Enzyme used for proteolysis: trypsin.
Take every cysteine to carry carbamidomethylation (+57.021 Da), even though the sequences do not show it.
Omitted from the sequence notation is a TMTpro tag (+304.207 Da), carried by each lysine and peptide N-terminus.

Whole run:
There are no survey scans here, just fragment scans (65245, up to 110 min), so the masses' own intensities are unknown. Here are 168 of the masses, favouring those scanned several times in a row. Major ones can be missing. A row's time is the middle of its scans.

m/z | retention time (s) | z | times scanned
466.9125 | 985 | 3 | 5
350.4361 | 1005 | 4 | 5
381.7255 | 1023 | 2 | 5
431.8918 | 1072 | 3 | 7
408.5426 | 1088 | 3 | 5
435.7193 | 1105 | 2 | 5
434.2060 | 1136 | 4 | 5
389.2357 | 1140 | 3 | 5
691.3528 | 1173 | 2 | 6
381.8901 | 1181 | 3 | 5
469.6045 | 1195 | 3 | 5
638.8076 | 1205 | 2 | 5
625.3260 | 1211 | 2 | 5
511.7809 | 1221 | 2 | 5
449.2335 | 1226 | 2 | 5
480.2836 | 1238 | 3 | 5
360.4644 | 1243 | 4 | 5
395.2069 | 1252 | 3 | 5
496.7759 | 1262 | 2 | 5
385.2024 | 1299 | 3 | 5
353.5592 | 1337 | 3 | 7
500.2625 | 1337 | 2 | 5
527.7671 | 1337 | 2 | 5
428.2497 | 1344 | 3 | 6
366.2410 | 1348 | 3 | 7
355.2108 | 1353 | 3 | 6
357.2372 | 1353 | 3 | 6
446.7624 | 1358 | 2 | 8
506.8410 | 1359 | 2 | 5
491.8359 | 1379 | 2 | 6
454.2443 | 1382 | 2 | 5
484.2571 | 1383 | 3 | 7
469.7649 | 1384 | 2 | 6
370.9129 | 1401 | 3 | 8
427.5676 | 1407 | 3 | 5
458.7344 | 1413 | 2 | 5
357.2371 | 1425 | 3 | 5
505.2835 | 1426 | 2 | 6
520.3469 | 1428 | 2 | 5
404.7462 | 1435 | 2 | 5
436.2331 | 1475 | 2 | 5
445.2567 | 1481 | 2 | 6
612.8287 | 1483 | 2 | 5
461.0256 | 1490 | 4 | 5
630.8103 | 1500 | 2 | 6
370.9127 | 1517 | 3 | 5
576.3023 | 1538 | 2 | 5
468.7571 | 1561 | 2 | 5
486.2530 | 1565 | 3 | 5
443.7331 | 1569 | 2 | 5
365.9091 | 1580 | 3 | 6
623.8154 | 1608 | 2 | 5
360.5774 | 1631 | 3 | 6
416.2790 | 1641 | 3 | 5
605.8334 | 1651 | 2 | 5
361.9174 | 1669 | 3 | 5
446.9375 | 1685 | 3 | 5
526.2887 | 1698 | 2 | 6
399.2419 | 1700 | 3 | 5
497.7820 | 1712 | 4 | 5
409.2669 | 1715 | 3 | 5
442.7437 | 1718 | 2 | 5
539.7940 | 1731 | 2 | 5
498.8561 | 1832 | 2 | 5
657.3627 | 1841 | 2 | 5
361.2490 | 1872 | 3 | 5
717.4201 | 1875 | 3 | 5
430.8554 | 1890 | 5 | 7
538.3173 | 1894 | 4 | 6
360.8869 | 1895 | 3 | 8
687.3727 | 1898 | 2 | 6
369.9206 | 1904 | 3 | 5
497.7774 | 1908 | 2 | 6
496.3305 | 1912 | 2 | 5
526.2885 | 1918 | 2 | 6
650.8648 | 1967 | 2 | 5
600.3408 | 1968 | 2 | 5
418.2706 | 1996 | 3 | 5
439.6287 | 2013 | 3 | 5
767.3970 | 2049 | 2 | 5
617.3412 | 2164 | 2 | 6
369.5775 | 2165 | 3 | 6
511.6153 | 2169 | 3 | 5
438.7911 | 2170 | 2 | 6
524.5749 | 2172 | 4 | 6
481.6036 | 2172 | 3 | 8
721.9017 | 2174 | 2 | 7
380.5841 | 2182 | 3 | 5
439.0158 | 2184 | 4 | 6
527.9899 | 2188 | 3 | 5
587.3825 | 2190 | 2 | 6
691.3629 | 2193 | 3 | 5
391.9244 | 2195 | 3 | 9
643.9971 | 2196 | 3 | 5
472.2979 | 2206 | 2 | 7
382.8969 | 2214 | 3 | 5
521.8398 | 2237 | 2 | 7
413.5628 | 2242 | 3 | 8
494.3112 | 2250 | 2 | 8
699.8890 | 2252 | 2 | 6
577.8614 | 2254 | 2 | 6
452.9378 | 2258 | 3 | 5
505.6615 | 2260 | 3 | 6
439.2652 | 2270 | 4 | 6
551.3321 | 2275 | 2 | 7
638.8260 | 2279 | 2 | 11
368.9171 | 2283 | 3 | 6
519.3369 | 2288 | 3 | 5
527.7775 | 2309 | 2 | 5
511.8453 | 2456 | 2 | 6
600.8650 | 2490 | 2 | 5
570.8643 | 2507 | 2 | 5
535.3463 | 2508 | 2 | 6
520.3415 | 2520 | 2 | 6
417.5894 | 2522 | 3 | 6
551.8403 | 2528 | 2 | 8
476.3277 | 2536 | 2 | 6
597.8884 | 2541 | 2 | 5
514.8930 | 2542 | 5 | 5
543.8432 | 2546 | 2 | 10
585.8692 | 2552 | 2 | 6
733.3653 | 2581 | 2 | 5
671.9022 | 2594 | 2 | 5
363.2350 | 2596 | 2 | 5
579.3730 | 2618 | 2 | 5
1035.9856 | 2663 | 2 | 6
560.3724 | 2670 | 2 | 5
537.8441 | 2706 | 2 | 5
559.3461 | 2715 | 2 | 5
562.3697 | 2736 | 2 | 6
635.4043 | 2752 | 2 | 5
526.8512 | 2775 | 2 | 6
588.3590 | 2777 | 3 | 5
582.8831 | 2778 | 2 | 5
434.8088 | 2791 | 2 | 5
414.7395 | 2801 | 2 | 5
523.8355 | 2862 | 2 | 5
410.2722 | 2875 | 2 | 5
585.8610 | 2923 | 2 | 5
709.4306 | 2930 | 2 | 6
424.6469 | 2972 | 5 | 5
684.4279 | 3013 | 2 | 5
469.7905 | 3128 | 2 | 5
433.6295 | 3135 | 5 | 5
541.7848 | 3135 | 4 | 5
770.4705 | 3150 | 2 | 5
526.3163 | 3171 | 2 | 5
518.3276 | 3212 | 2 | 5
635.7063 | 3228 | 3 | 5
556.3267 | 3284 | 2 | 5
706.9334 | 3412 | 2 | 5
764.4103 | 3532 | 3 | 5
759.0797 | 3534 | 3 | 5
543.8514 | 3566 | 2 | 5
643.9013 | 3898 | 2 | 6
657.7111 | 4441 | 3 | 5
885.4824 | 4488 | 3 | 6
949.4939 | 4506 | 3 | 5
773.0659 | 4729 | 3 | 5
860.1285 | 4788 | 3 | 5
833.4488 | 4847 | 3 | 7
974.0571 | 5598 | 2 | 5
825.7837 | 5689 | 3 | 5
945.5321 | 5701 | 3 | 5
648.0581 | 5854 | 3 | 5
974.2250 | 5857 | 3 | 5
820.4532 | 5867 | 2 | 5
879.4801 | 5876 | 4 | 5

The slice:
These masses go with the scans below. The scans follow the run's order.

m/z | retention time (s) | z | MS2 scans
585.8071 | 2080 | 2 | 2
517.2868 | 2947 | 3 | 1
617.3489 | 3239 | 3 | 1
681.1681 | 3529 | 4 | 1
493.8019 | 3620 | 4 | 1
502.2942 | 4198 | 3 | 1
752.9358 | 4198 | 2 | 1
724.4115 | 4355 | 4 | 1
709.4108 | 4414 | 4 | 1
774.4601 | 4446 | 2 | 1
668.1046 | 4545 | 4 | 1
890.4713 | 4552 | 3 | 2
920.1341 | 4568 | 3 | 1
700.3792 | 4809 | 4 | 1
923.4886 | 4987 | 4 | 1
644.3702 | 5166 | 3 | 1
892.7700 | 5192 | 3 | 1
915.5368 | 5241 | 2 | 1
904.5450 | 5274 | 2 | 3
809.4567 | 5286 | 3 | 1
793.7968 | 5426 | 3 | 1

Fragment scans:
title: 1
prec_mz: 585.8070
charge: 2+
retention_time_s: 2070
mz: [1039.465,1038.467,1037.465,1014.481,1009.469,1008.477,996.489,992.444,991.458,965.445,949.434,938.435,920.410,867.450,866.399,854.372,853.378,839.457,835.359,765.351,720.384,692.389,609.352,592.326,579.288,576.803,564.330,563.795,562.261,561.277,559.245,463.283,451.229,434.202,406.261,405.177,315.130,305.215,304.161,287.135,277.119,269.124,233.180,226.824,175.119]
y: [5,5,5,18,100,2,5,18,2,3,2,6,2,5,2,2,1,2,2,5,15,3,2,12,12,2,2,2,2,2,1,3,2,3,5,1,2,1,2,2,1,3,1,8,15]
Top hit: TGEQFER
How sure: 0.99
Peak labels:
y1+	175.119
y2+	304.161
y3+	451.229
y4+	579.288
y6+	765.351
b1+	406.261
b2+	463.283
b3+	592.326
b4+	720.384
b5+	867.450
b6+	996.489
y2-NH3+	287.135
y3-NH3+	434.202
y4-H2O+	561.277
y4-NH3+	562.261
a3+	564.330
a4+	692.389
a5+	839.457
precursor-H2O++	576.803
internal GEQ	315.130
internal EQF	405.177
tag ion	305.215

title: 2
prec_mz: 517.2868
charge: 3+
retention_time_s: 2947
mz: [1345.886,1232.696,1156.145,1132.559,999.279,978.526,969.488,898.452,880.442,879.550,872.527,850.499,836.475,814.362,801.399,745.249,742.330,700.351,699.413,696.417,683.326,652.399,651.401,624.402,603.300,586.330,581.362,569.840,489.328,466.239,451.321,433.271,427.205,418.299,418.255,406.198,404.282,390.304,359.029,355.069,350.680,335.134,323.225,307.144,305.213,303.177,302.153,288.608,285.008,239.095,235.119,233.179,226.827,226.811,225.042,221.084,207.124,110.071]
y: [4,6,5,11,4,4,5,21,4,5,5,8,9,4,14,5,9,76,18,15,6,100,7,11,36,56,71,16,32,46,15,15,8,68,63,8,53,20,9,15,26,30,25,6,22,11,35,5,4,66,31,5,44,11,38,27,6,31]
Top hit: IYAPTPHYGAR
How sure: 0.99
Peak labels:
y3+	303.177
y4+	466.239
y5+	603.300
y5++	302.153
y6+	700.351
y6++	350.680
y7+	801.399
y8+	898.452
y9+	969.488
y10+	1132.559
b1+	418.299
b2+	581.362
b3+	652.399
b5+	850.499
y6-NH3+	683.326
y8-H2O+	880.442
a1+	390.304
a3+	624.402
internal PH-CO	207.124
internal PH	235.119
imm H	110.071
tag ion	305.213

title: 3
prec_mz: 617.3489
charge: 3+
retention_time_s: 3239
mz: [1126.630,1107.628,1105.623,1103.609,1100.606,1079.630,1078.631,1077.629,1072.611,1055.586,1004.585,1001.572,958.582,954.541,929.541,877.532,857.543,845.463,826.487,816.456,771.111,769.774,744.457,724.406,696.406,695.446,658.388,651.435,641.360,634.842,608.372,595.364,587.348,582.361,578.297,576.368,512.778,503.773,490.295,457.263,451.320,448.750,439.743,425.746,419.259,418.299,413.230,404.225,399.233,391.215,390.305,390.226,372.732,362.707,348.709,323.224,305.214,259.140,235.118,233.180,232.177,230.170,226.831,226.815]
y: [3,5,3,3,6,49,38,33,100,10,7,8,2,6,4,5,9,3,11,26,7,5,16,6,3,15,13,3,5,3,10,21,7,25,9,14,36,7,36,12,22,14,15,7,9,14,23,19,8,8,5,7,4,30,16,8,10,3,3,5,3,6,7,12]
Top hit: NAPHTAQMLMK
How sure: 0.99
Peak labels:
y1+	451.320
y2+	582.361
y3+	695.446
y4+	826.487
y5+	954.541
y7+	1126.630
b1+	419.259
b2+	490.295
b3+	587.348
b4+	724.406
b4++	362.707
b5++	413.230
b6++	448.750
b7++	512.778
b8++	578.297
b9++	634.842
b5-H2O++	404.225
b6-H2O++	439.743
b7-H2O++	503.773
tag ion	305.214

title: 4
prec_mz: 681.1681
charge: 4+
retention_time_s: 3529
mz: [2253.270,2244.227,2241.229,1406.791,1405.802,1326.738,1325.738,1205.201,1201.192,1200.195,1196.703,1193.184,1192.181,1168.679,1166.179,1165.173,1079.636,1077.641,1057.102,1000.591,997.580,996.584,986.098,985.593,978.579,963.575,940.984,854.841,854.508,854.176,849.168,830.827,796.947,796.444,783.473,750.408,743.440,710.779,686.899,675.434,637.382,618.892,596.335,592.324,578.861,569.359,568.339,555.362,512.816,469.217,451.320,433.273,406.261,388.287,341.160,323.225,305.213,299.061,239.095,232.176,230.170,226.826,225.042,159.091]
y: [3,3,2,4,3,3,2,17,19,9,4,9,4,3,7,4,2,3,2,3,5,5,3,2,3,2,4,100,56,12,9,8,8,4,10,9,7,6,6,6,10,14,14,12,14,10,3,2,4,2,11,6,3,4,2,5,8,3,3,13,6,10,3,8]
Top hit: TADKLVLTDSKGEK
How sure: 0.99
Peak labels:
y1+	451.320
y3+	637.382
y5++	578.861
y7++	686.899
y8++	743.440
y11+++	710.779
b1+	406.261
b3+	592.324
b4++	512.816
b5++	569.359
b6++	618.892
b7++	675.434
b9++	783.473
tag ion	305.213

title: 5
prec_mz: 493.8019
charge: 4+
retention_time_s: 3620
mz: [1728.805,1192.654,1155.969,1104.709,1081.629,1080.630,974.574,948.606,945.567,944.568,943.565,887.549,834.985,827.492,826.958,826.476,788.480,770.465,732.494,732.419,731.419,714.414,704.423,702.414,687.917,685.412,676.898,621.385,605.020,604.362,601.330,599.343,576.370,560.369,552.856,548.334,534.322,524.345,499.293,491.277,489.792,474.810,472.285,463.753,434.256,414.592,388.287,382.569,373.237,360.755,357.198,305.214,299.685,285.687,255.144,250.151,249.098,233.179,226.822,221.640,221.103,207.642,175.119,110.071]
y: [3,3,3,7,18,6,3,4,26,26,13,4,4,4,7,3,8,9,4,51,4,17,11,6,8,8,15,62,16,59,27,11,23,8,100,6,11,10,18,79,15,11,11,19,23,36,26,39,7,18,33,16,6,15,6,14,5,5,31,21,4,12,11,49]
Top hit: HGVDKLLEVTPR
How sure: 0.99
Peak labels:
y1+	175.119
y4+	472.285
y5+	601.330
y6+	714.414
y7+	827.492
y9++	687.917
b1++	221.640
b2+	499.293
b2++	250.151
b3++	299.685
b4++	357.198
b5+++	382.569
y2-NH3+	255.144
internal GVDK	704.423
imm H	110.071
tag ion	305.214

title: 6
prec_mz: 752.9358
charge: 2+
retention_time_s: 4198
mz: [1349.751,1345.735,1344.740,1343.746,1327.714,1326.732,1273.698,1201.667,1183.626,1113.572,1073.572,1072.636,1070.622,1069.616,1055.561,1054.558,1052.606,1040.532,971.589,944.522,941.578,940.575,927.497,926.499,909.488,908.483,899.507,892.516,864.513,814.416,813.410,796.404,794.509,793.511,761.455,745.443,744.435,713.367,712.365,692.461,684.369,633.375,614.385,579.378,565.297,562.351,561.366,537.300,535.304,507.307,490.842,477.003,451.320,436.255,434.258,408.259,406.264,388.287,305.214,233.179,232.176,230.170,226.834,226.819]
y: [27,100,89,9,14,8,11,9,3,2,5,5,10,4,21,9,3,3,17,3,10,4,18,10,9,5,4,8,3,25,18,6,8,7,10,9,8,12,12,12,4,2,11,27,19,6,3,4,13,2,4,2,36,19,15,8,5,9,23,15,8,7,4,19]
Top hit: MEFTIQK
How sure: 0.99
Peak labels:
y1+	451.320
y2+	579.378
y3+	692.461
y4+	793.511
y5+	940.575
y6+	1069.616
b1+	436.255
b2+	565.297
b3+	712.365
b4+	813.410
b5+	926.499
b6+	1054.558
y2-H2O+	561.366
y2-NH3+	562.351
b5-H2O+	908.483
a1+	408.259
a2+	537.300
a3+	684.369
tag ion	305.214

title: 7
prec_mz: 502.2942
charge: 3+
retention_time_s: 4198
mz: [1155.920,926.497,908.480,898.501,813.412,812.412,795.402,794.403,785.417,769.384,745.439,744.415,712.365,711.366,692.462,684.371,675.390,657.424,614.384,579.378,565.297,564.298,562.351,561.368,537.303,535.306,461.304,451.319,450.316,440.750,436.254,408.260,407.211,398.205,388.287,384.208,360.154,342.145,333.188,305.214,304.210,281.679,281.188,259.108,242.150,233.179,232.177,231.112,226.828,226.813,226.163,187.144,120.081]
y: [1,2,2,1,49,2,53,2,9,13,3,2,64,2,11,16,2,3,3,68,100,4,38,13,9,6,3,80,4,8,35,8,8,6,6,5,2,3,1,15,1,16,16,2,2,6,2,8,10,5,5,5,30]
Same neutral mass as scan 6, in a different charge state and at about the same time. Recurring here: that scan's b1+, b2+, b3+, b4+, b5+, y1+, y2+ and y3+.
Top hit: MEFTIQK
How sure: 0.99
Peak labels:
y1+	451.319
y1++	226.163
y2+	579.378
y3+	692.462
b1+	436.254
b2+	565.297
b3+	712.365
b4+	813.412
b5+	926.497
y2-H2O+	561.368
y2-NH3+	562.351
y2-NH3++	281.679
b4-H2O+	795.402
b5-H2O+	908.480
a1+	408.260
a2+	537.303
a3+	684.371
a4+	785.417
a5+	898.501
internal IQ	242.150
imm F	120.081
tag ion	305.214

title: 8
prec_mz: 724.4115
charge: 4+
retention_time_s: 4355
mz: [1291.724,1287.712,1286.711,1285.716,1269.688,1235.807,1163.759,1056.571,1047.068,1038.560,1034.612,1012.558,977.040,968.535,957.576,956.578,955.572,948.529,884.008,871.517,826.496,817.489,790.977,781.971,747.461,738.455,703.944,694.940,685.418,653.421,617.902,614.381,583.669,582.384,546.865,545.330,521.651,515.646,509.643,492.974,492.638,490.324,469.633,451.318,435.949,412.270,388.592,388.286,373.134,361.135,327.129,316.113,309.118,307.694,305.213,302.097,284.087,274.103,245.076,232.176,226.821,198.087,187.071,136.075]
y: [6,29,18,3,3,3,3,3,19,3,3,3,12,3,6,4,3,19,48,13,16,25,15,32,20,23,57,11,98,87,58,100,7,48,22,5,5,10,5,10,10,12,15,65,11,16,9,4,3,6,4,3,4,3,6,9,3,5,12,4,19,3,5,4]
Top hit: LKELAAATSSADEGASVAYK
How sure: 0.99
Peak labels:
y1+	451.318
y2+	614.381
y2++	307.694
y3+	685.418
y5+	871.517
b3++	490.324
b4++	546.865
b5+	1163.759
b5++	582.384
b6++	617.902
b7++	653.421
b8++	703.944
b9++	747.461
b10++	790.977
b11++	826.496
b12++	884.008
b13++	948.529
b14++	977.040
b15++	1012.558
b8-H2O++	694.940
b9-H2O++	738.455
b10-H2O++	781.971
b11-H2O++	817.489
b14-NH3++	968.535
b16-H2O++	1047.068
internal AD	187.071
internal DE	245.076
internal SAD	274.103
internal DEG-H2O	284.087
internal DEG	302.097
internal ADE	316.113
internal SSAD	361.135
internal ADEG	373.134
imm Y	136.075
tag ion	305.213

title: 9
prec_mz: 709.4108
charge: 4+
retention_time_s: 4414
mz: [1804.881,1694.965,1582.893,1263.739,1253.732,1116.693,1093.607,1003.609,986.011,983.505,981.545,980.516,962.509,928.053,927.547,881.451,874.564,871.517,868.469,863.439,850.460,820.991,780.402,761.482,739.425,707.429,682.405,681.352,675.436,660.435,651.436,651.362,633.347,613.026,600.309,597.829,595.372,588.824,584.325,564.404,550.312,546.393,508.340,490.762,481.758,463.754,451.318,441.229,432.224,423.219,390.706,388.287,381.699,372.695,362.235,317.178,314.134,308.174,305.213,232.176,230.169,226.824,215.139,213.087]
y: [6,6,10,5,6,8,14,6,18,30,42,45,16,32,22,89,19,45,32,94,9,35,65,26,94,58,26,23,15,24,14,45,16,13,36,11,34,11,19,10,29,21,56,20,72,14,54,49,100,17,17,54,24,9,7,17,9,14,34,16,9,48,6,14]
Top hit: GSTTETVLTNLKLEGSSGK
How sure: 0.99
Peak labels:
y1+	451.318
y2+	508.340
y3+	595.372
y4+	682.405
y5+	739.425
y6+	868.469
y7+	981.545
y8++	707.429
y10++	820.991
y11++	871.517
y12++	928.053
b1+	362.235
b3+	550.312
b4+	651.362
b5+	780.402
b6+	881.451
b7+	980.516
b8+	1093.607
b12++	927.547
y6-H2O+	850.460
b4-H2O+	633.347
b6-H2O+	863.439
b7-H2O+	962.509
internal LT	215.139
internal LK	546.393
internal NLK	660.435
internal KLE	675.436
internal TNLK	761.482
tag ion	305.213

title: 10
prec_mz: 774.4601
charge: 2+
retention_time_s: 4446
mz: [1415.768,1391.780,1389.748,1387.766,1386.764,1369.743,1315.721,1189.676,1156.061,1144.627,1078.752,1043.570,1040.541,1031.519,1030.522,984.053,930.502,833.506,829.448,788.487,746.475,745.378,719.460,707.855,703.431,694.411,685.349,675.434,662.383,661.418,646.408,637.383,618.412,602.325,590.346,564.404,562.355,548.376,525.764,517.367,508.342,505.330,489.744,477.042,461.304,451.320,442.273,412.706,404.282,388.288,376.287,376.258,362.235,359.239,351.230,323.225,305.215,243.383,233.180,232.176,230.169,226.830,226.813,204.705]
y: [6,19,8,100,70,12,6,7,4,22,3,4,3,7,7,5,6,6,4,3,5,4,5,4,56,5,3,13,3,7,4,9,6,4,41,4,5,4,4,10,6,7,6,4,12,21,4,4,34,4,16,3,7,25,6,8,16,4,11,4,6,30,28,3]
Top hit: VTLTNLGADIAR
How sure: 0.99
Peak labels:
y3+	359.239
y6+	602.325
y8+	829.448
y9+	930.502
y10+	1043.570
y11+	1144.627
b1+	404.282
b2+	505.330
b3+	618.412
b4+	719.460
b5+	833.506
b9+	1189.676
a1+	376.287
tag ion	305.215

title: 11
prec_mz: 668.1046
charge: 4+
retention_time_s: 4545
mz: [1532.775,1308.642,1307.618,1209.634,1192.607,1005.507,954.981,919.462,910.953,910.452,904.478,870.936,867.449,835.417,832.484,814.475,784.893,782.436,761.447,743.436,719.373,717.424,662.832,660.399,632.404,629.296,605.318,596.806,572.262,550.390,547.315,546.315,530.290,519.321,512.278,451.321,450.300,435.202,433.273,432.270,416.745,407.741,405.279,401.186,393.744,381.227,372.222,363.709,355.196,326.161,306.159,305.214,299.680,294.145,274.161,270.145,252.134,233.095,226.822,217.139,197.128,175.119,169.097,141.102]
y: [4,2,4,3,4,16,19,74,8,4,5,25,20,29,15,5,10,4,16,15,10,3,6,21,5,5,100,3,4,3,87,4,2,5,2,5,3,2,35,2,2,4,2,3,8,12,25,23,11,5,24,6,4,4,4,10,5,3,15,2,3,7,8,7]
Top hit: QNLTAPATMIDWRPVVHEMR
How sure: 0.99
Peak labels:
y1+	175.119
y2+	306.159
y3+	435.202
y4+	572.262
y7+	867.449
y8++	512.278
y9+	1209.634
y9++	605.318
y10++	662.832
y11++	719.373
y12++	784.893
y13++	835.417
y14++	870.936
y15++	919.462
y16++	954.981
y17++	1005.507
b1+	433.273
b2+	547.315
b3+	660.399
b4+	761.447
b5+	832.484
y9-NH3+	1192.607
y9-NH3++	596.806
y10-NH3+	1307.618
y15-H2O++	910.452
y15-NH3++	910.953
b2-NH3+	530.290
b4-H2O+	743.436
b5-H2O+	814.475
a1+	405.279
a2+	519.321
a3+	632.404
internal AP-CO	141.102
internal AP	169.097
internal PV	197.128
internal TM	233.095
internal TAP-H2O	252.134
internal TAP	270.145
internal PATM	401.186
internal PATMID	629.296
tag ion	305.214

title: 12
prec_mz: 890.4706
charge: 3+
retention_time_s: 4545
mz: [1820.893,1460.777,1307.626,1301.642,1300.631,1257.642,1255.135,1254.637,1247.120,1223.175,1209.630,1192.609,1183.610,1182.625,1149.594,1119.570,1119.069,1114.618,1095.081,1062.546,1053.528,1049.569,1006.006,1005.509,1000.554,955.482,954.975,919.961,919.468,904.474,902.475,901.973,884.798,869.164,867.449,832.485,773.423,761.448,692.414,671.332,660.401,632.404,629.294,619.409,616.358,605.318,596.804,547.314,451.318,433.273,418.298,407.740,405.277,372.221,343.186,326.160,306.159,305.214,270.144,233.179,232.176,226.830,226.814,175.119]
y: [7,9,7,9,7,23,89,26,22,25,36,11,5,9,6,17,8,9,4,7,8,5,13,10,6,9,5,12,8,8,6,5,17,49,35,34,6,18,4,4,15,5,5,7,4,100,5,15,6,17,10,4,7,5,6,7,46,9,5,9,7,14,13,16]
The same neutral mass as scan 11, at another charge and at about the same time. Shared peaks include that scan's y1+, y2+, y7+, y9+, y9++, y15++, y16++ and y17++.
Top hit: QNLTAPATMIDWRPVVHEMR
How sure: 0.99
Peak labels:
y1+	175.119
y2+	306.159
y5+	671.332
y7+	867.449
y9+	1209.630
y9++	605.318
y15++	919.468
y16++	954.975
y17++	1005.509
y19++	1119.069
b1+	433.273
b2+	547.314
b3+	660.401
b4+	761.448
b5+	832.485
b11+	1460.777
b13++	901.973
b16++	1049.569
b18++	1182.625
y9-NH3+	1192.609
y9-NH3++	596.804
y10-NH3+	1307.626
y15-NH3+	1820.893
y18-NH3++	1053.528
a1+	405.277
a3+	632.404
precursor-NH3+++	884.798
internal TAP	270.144
internal WR	343.186
internal PATMID	629.294
tag ion	305.214
b13++ isotope	902.475
y15++ isotope	919.961
y16++ isotope	955.482
y17++ isotope	1006.006
y19++ isotope	1119.570

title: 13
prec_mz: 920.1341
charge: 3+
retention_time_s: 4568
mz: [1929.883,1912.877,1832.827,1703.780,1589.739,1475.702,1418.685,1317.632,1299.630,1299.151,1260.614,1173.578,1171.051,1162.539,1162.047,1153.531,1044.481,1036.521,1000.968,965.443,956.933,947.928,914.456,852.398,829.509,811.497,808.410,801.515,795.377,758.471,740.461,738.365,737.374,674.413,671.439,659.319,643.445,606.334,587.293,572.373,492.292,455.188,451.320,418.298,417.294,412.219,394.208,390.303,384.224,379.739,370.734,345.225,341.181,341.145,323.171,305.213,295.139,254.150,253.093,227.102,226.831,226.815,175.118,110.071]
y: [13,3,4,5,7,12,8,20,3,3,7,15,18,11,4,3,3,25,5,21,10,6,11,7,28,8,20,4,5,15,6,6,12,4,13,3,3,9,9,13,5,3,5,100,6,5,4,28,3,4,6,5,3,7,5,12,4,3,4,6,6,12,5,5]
Top hit: IPGVSAPENNGTGSHDLAMNFGIR
How sure: 0.99
Peak labels:
y1+	175.118
y3+	345.225
y4+	492.292
y5+	606.334
y6+	737.374
y7+	808.410
y9+	1036.521
y10+	1173.578
y10++	587.293
y11+	1260.614
y12+	1317.632
y12++	659.319
y13+	1418.685
y14+	1475.702
y15+	1589.739
y15++	795.377
y16+	1703.780
y16++	852.398
y17+	1832.827
y18+	1929.883
y18++	965.443
y19++	1000.968
y20++	1044.481
y23++	1171.051
b1+	418.298
b3+	572.373
b4+	671.439
b5+	758.471
b6+	829.509
y12-H2O+	1299.630
y18-NH3++	956.933
y23-H2O++	1162.047
y23-NH3++	1162.539
b5-H2O+	740.461
b6-H2O+	811.497
a1+	390.303
a4+	643.445
a6+	801.515
precursor-NH3+++	914.456
internal PE	227.102
internal HD	253.093
internal PGV	254.150
internal PEN	341.145
internal PGVS	341.181
internal PGVSA	412.219
internal PENN	455.188
imm H	110.071
tag ion	305.213

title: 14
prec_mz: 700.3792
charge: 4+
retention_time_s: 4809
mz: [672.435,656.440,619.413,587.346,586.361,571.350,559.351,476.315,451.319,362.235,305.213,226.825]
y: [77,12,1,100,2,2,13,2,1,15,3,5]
Top hit: INITENYVGVTGEAWNNPAK
How sure: 0.60
Could also be: another sequence or form 0.40
Peak labels:
y1+	451.319
y3+	619.413
tag ion	305.213

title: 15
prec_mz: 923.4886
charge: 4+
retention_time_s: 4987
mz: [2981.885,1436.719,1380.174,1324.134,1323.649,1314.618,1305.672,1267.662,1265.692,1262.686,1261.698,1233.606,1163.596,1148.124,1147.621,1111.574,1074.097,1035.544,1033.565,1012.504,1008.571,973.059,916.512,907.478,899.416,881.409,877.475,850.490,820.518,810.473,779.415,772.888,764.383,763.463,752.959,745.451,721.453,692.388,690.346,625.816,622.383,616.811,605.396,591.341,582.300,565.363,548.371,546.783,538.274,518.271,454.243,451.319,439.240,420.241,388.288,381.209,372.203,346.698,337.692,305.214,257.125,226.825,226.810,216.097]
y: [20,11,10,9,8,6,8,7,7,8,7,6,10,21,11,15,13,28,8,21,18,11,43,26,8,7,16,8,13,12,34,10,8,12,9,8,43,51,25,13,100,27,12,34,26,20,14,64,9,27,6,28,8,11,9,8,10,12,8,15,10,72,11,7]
Top hit: SAGATSQQGASFFMAIPDDRTNSIIVVGNK
How sure: 0.99
Peak labels:
y1+	451.319
y2+	565.363
y3+	622.383
y4+	721.453
y5+	820.518
y11++	752.959
y12++	810.473
y14++	916.512
y15++	973.059
y16++	1008.571
y17++	1074.097
y18++	1147.621
b4+	591.341
b5+	692.388
b6+	779.415
b7+	907.478
b8+	1035.544
b10+	1163.596
b11-NH3+	1233.606
b23-NH3++	1314.618
internal SQ	216.097
internal QQ	257.125
tag ion	305.214
y18++ isotope	1148.124

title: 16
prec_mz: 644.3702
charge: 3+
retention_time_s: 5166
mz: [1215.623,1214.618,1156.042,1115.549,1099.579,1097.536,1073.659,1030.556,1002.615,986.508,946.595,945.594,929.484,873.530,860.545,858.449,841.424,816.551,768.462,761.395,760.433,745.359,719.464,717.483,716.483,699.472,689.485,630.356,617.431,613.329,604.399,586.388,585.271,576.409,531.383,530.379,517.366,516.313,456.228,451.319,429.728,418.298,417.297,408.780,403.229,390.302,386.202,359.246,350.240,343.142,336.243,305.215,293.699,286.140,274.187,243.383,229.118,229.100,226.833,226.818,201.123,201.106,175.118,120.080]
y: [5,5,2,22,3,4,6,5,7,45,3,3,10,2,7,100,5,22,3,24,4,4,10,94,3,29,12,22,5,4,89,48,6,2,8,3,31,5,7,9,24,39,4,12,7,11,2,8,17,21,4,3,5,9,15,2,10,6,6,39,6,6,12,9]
Top hit: LVSIVEGAPMNIEVR
How sure: 0.50
Could also be: LVSLVEGAPMNIEVR 0.50
Mass alone cannot separate the I and L versions.
Peak labels (first sequence):
y1+	175.118
y2+	274.187
y3+	403.229
y4+	516.313
y5+	630.356
y6+	761.395
y7+	858.449
y7++	429.728
y8+	929.484
y9+	986.508
y10+	1115.549
y11+	1214.618
b1+	418.298
b2+	517.366
b3+	604.399
b4+	717.483
b5+	816.551
b6+	945.594
b7+	1002.615
b8+	1073.659
y3-NH3+	386.202
y5-NH3+	613.329
y7-NH3+	841.424
y10-H2O+	1097.536
b3-H2O+	586.388
b4-H2O+	699.472
a1+	390.302
a3+	576.409
a4+	689.485
internal PM-CO	201.106
internal SI	201.123
internal PM	229.100
internal VE	229.118
internal VEG	286.140
internal PMN	343.142
internal PMNI	456.228
internal PMNIE	585.271
tag ion	305.215
b6+ isotope	946.595
y11+ isotope	1215.623

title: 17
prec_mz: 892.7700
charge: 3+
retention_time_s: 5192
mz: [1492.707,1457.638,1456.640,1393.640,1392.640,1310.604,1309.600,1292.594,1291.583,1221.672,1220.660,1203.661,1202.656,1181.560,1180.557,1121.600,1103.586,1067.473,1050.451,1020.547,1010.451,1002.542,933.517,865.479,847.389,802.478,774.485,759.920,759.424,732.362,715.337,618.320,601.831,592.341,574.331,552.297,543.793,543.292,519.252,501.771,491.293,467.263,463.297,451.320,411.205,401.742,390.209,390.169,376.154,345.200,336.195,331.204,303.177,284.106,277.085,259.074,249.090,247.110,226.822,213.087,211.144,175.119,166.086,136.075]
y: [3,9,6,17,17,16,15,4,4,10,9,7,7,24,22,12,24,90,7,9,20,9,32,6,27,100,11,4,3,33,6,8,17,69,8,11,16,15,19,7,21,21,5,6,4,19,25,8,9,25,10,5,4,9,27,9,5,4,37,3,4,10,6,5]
Top hit: WTPIMSTVM[Oxidation]EIGYDNVESQR
How sure: 0.99
Peak labels:
y1+	175.119
y2+	303.177
y3+	390.209
y4+	519.252
y5+	618.320
y6+	732.362
y7+	847.389
y8+	1010.451
y9+	1067.473
y10+	1180.557
y11+	1309.600
y12+	1456.640
b1+	491.293
b2+	592.341
b4+	802.478
b5+	933.517
b6+	1020.547
b7+	1121.600
b8+	1220.660
y6-NH3+	715.337
y9-NH3+	1050.451
y11-H2O+	1291.583
y12-CH4SO+	1392.640
b2-H2O+	574.331
b6-H2O+	1002.542
b7-H2O+	1103.586
b8-H2O+	1202.656
a1+	463.297
a4+	774.485
internal PI	211.144
internal VM[Oxidation]	247.110
internal M[Oxidation]E-CO	249.090
internal M[Oxidation]E-H2O	259.074
internal M[Oxidation]E	277.085
internal VM[Oxidation]E	376.154
internal M[Oxidation]EI	390.169
imm Y	136.075
y10+ isotope	1181.560
b8-H2O+ isotope	1203.661
b8+ isotope	1221.672
y11-H2O+ isotope	1292.594
y11+ isotope	1310.604
y12-CH4SO+ isotope	1393.640
y12+ isotope	1457.638

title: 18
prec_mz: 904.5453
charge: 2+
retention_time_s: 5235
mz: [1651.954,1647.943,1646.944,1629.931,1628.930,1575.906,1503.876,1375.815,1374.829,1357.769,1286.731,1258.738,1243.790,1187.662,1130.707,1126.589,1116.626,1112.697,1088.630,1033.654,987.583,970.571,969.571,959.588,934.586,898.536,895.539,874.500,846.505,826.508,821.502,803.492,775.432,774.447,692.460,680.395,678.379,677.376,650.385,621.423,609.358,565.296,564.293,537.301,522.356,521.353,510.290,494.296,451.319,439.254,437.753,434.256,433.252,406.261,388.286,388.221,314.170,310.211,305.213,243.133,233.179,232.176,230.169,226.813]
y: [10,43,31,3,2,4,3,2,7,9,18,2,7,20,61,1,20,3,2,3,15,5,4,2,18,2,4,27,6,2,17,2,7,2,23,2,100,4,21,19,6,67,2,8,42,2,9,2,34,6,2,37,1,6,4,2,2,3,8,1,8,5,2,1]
Top hit: EMLPVLEAVAK
How sure: 0.99
Peak labels:
y1+	451.319
y2+	522.356
y3+	621.423
y4+	692.460
y5+	821.502
y6+	934.586
y7+	1033.654
y8+	1130.707
y9+	1243.790
y10+	1374.829
b1+	434.256
b2+	565.296
b3+	678.379
b4+	775.432
b5+	874.500
b6+	987.583
b7+	1116.626
b8+	1187.662
b9+	1286.731
b10+	1357.769
y5-H2O+	803.492
y8-H2O+	1112.697
b6-H2O+	969.571
a1+	406.261
a2+	537.301
a3+	650.385
a5+	846.505
a6+	959.588
a7+	1088.630
a9+	1258.738
precursor-H2O++	895.539
internal LE	243.133
internal LPV	310.211
internal LEA	314.170
internal PVLE	439.254
internal PVLEA	510.290
internal PVLEAV	609.358
tag ion	305.213
b6-H2O+ isotope	970.571

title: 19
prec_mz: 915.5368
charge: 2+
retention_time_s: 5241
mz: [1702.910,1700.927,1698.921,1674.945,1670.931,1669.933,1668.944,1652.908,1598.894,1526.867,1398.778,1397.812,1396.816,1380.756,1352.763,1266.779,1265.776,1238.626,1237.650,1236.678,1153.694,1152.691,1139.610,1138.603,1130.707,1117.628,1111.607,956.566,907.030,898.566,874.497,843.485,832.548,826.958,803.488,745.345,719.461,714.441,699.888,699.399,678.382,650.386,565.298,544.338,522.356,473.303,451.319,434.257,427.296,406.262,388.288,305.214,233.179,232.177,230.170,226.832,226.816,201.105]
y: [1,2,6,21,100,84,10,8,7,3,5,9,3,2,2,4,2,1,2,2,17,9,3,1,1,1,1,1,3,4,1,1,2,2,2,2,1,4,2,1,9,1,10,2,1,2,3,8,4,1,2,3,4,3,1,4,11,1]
Top hit: EMLPVLEAVAK plus a sodium ion in place of a proton (+21.982 Da), site not determined
How sure: 0.40
Could also be: another sequence or form 0.60
Peak labels:
y1+	451.319
y2+	522.356
y5+	843.485
y6+	956.566
y8+	1152.691
y9+	1265.776
y10+	1396.816
b1+	434.257
b2+	565.298
b3+	678.382
b5+	874.497
b7+	1138.603
a1+	406.262
a3+	650.386
precursor-NH3++	907.030
tag ion	305.214

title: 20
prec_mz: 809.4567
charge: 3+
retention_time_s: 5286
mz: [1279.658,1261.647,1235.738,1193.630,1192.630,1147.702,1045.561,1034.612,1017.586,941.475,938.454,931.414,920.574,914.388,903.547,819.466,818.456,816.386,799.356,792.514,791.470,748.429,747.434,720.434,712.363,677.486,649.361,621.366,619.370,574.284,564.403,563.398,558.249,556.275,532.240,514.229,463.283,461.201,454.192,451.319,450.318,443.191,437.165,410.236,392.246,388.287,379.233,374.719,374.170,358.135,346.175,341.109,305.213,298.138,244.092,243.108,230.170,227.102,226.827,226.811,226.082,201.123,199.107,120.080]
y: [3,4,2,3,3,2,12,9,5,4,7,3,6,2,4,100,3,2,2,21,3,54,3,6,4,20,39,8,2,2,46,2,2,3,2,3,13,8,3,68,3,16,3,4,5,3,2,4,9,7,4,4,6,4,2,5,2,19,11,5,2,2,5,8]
Top hit: SAWVAPEFSLNQDLLK
How sure: 0.99
Peak labels:
y1+	451.319
y2+	564.403
y3+	677.486
y4+	792.514
y5+	920.574
y6+	1034.612
y7+	1147.702
b1+	392.246
b2+	463.283
b3+	649.361
b4+	748.429
b5+	819.466
b7+	1045.561
b8+	1192.630
b9+	1279.658
y5-NH3+	903.547
y6-NH3+	1017.586
b9-H2O+	1261.647
a3+	621.366
a4+	720.434
a5+	791.470
internal PE-CO	199.107
internal SL	201.123
internal PE	227.102
internal NQ	243.108
internal QD	244.092
internal APE	298.138
internal NQD	358.135
internal PEF	374.170
internal PEFS	461.201
internal PEFSL	574.284
imm F	120.080
tag ion	305.213
b8+ isotope	1193.630

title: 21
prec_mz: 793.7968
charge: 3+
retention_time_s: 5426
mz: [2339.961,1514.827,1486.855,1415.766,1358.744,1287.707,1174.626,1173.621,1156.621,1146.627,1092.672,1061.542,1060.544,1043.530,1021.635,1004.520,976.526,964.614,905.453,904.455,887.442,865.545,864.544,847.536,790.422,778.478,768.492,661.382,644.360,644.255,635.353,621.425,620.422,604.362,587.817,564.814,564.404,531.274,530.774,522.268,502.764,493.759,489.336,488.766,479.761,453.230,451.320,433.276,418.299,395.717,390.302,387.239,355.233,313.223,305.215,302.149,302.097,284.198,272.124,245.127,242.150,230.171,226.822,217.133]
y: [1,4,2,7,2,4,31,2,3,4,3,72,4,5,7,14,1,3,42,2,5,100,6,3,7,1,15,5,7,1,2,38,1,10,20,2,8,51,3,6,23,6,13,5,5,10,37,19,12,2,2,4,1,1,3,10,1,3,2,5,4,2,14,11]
Top hit: IAN[Deamidated]GEDVGLLAGVPFGIK
How sure: 0.99
Peak labels:
y1+	451.320
y2+	564.404
y3+	621.425
y4+	768.492
y5+	865.545
y5++	433.276
y6+	964.614
y7+	1021.635
y8+	1092.672
b1+	418.299
b2+	489.336
b3+	604.362
b4+	661.382
b5+	790.422
b6+	905.453
b7+	1004.520
b8+	1061.542
b9+	1174.626
b10+	1287.707
b11+	1358.744
b12+	1415.766
b13+	1514.827
b4-NH3+	644.360
b6-H2O+	887.442
b8-H2O+	1043.530
b9-H2O+	1156.621
a1+	390.302
a7+	976.526
a9+	1146.627
internal PF-CO	217.133
internal LAG	242.150
internal PF	245.127
internal DVG	272.124
internal GLL	284.198
internal N[Deamidated]GE	302.097
internal PFG	302.149
internal GLLA	355.233
tag ion	305.215

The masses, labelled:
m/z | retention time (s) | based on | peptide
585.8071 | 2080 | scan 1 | TGEQFER
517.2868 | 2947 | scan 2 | IYAPTPHYGAR
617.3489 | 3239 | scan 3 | NAPHTAQMLMK
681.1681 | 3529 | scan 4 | TADKLVLTDSKGEK
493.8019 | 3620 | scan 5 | HGVDKLLEVTPR
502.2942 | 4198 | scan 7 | MEFTIQK
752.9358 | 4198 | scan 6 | MEFTIQK
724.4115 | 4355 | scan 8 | LKELAAATSSADEGASVAYK
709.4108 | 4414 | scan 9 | GSTTETVLTNLKLEGSSGK
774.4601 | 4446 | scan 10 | VTLTNLGADIAR
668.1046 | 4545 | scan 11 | QNLTAPATMIDWRPVVHEMR
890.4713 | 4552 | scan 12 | QNLTAPATMIDWRPVVHEMR
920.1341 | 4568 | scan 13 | IPGVSAPENNGTGSHDLAMNFGIR
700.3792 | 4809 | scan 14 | INITENYVGVTGEAWNNPAK (uncertain)
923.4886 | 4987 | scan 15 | SAGATSQQGASFFMAIPDDRTNSIIVVGNK
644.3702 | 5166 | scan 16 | LVSIVEGAPMNIEVR (I or L uncertain)
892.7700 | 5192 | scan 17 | WTPIMSTVM[Oxidation]EIGYDNVESQR
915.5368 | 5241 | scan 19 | EMLPVLEAVAK + a sodium ion in place of a proton (+21.982 Da) (site open) (only a guess)
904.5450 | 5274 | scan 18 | EMLPVLEAVAK
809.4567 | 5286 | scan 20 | SAWVAPEFSLNQDLLK
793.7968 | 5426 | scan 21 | IAN[Deamidated]GEDVGLLAGVPFGIK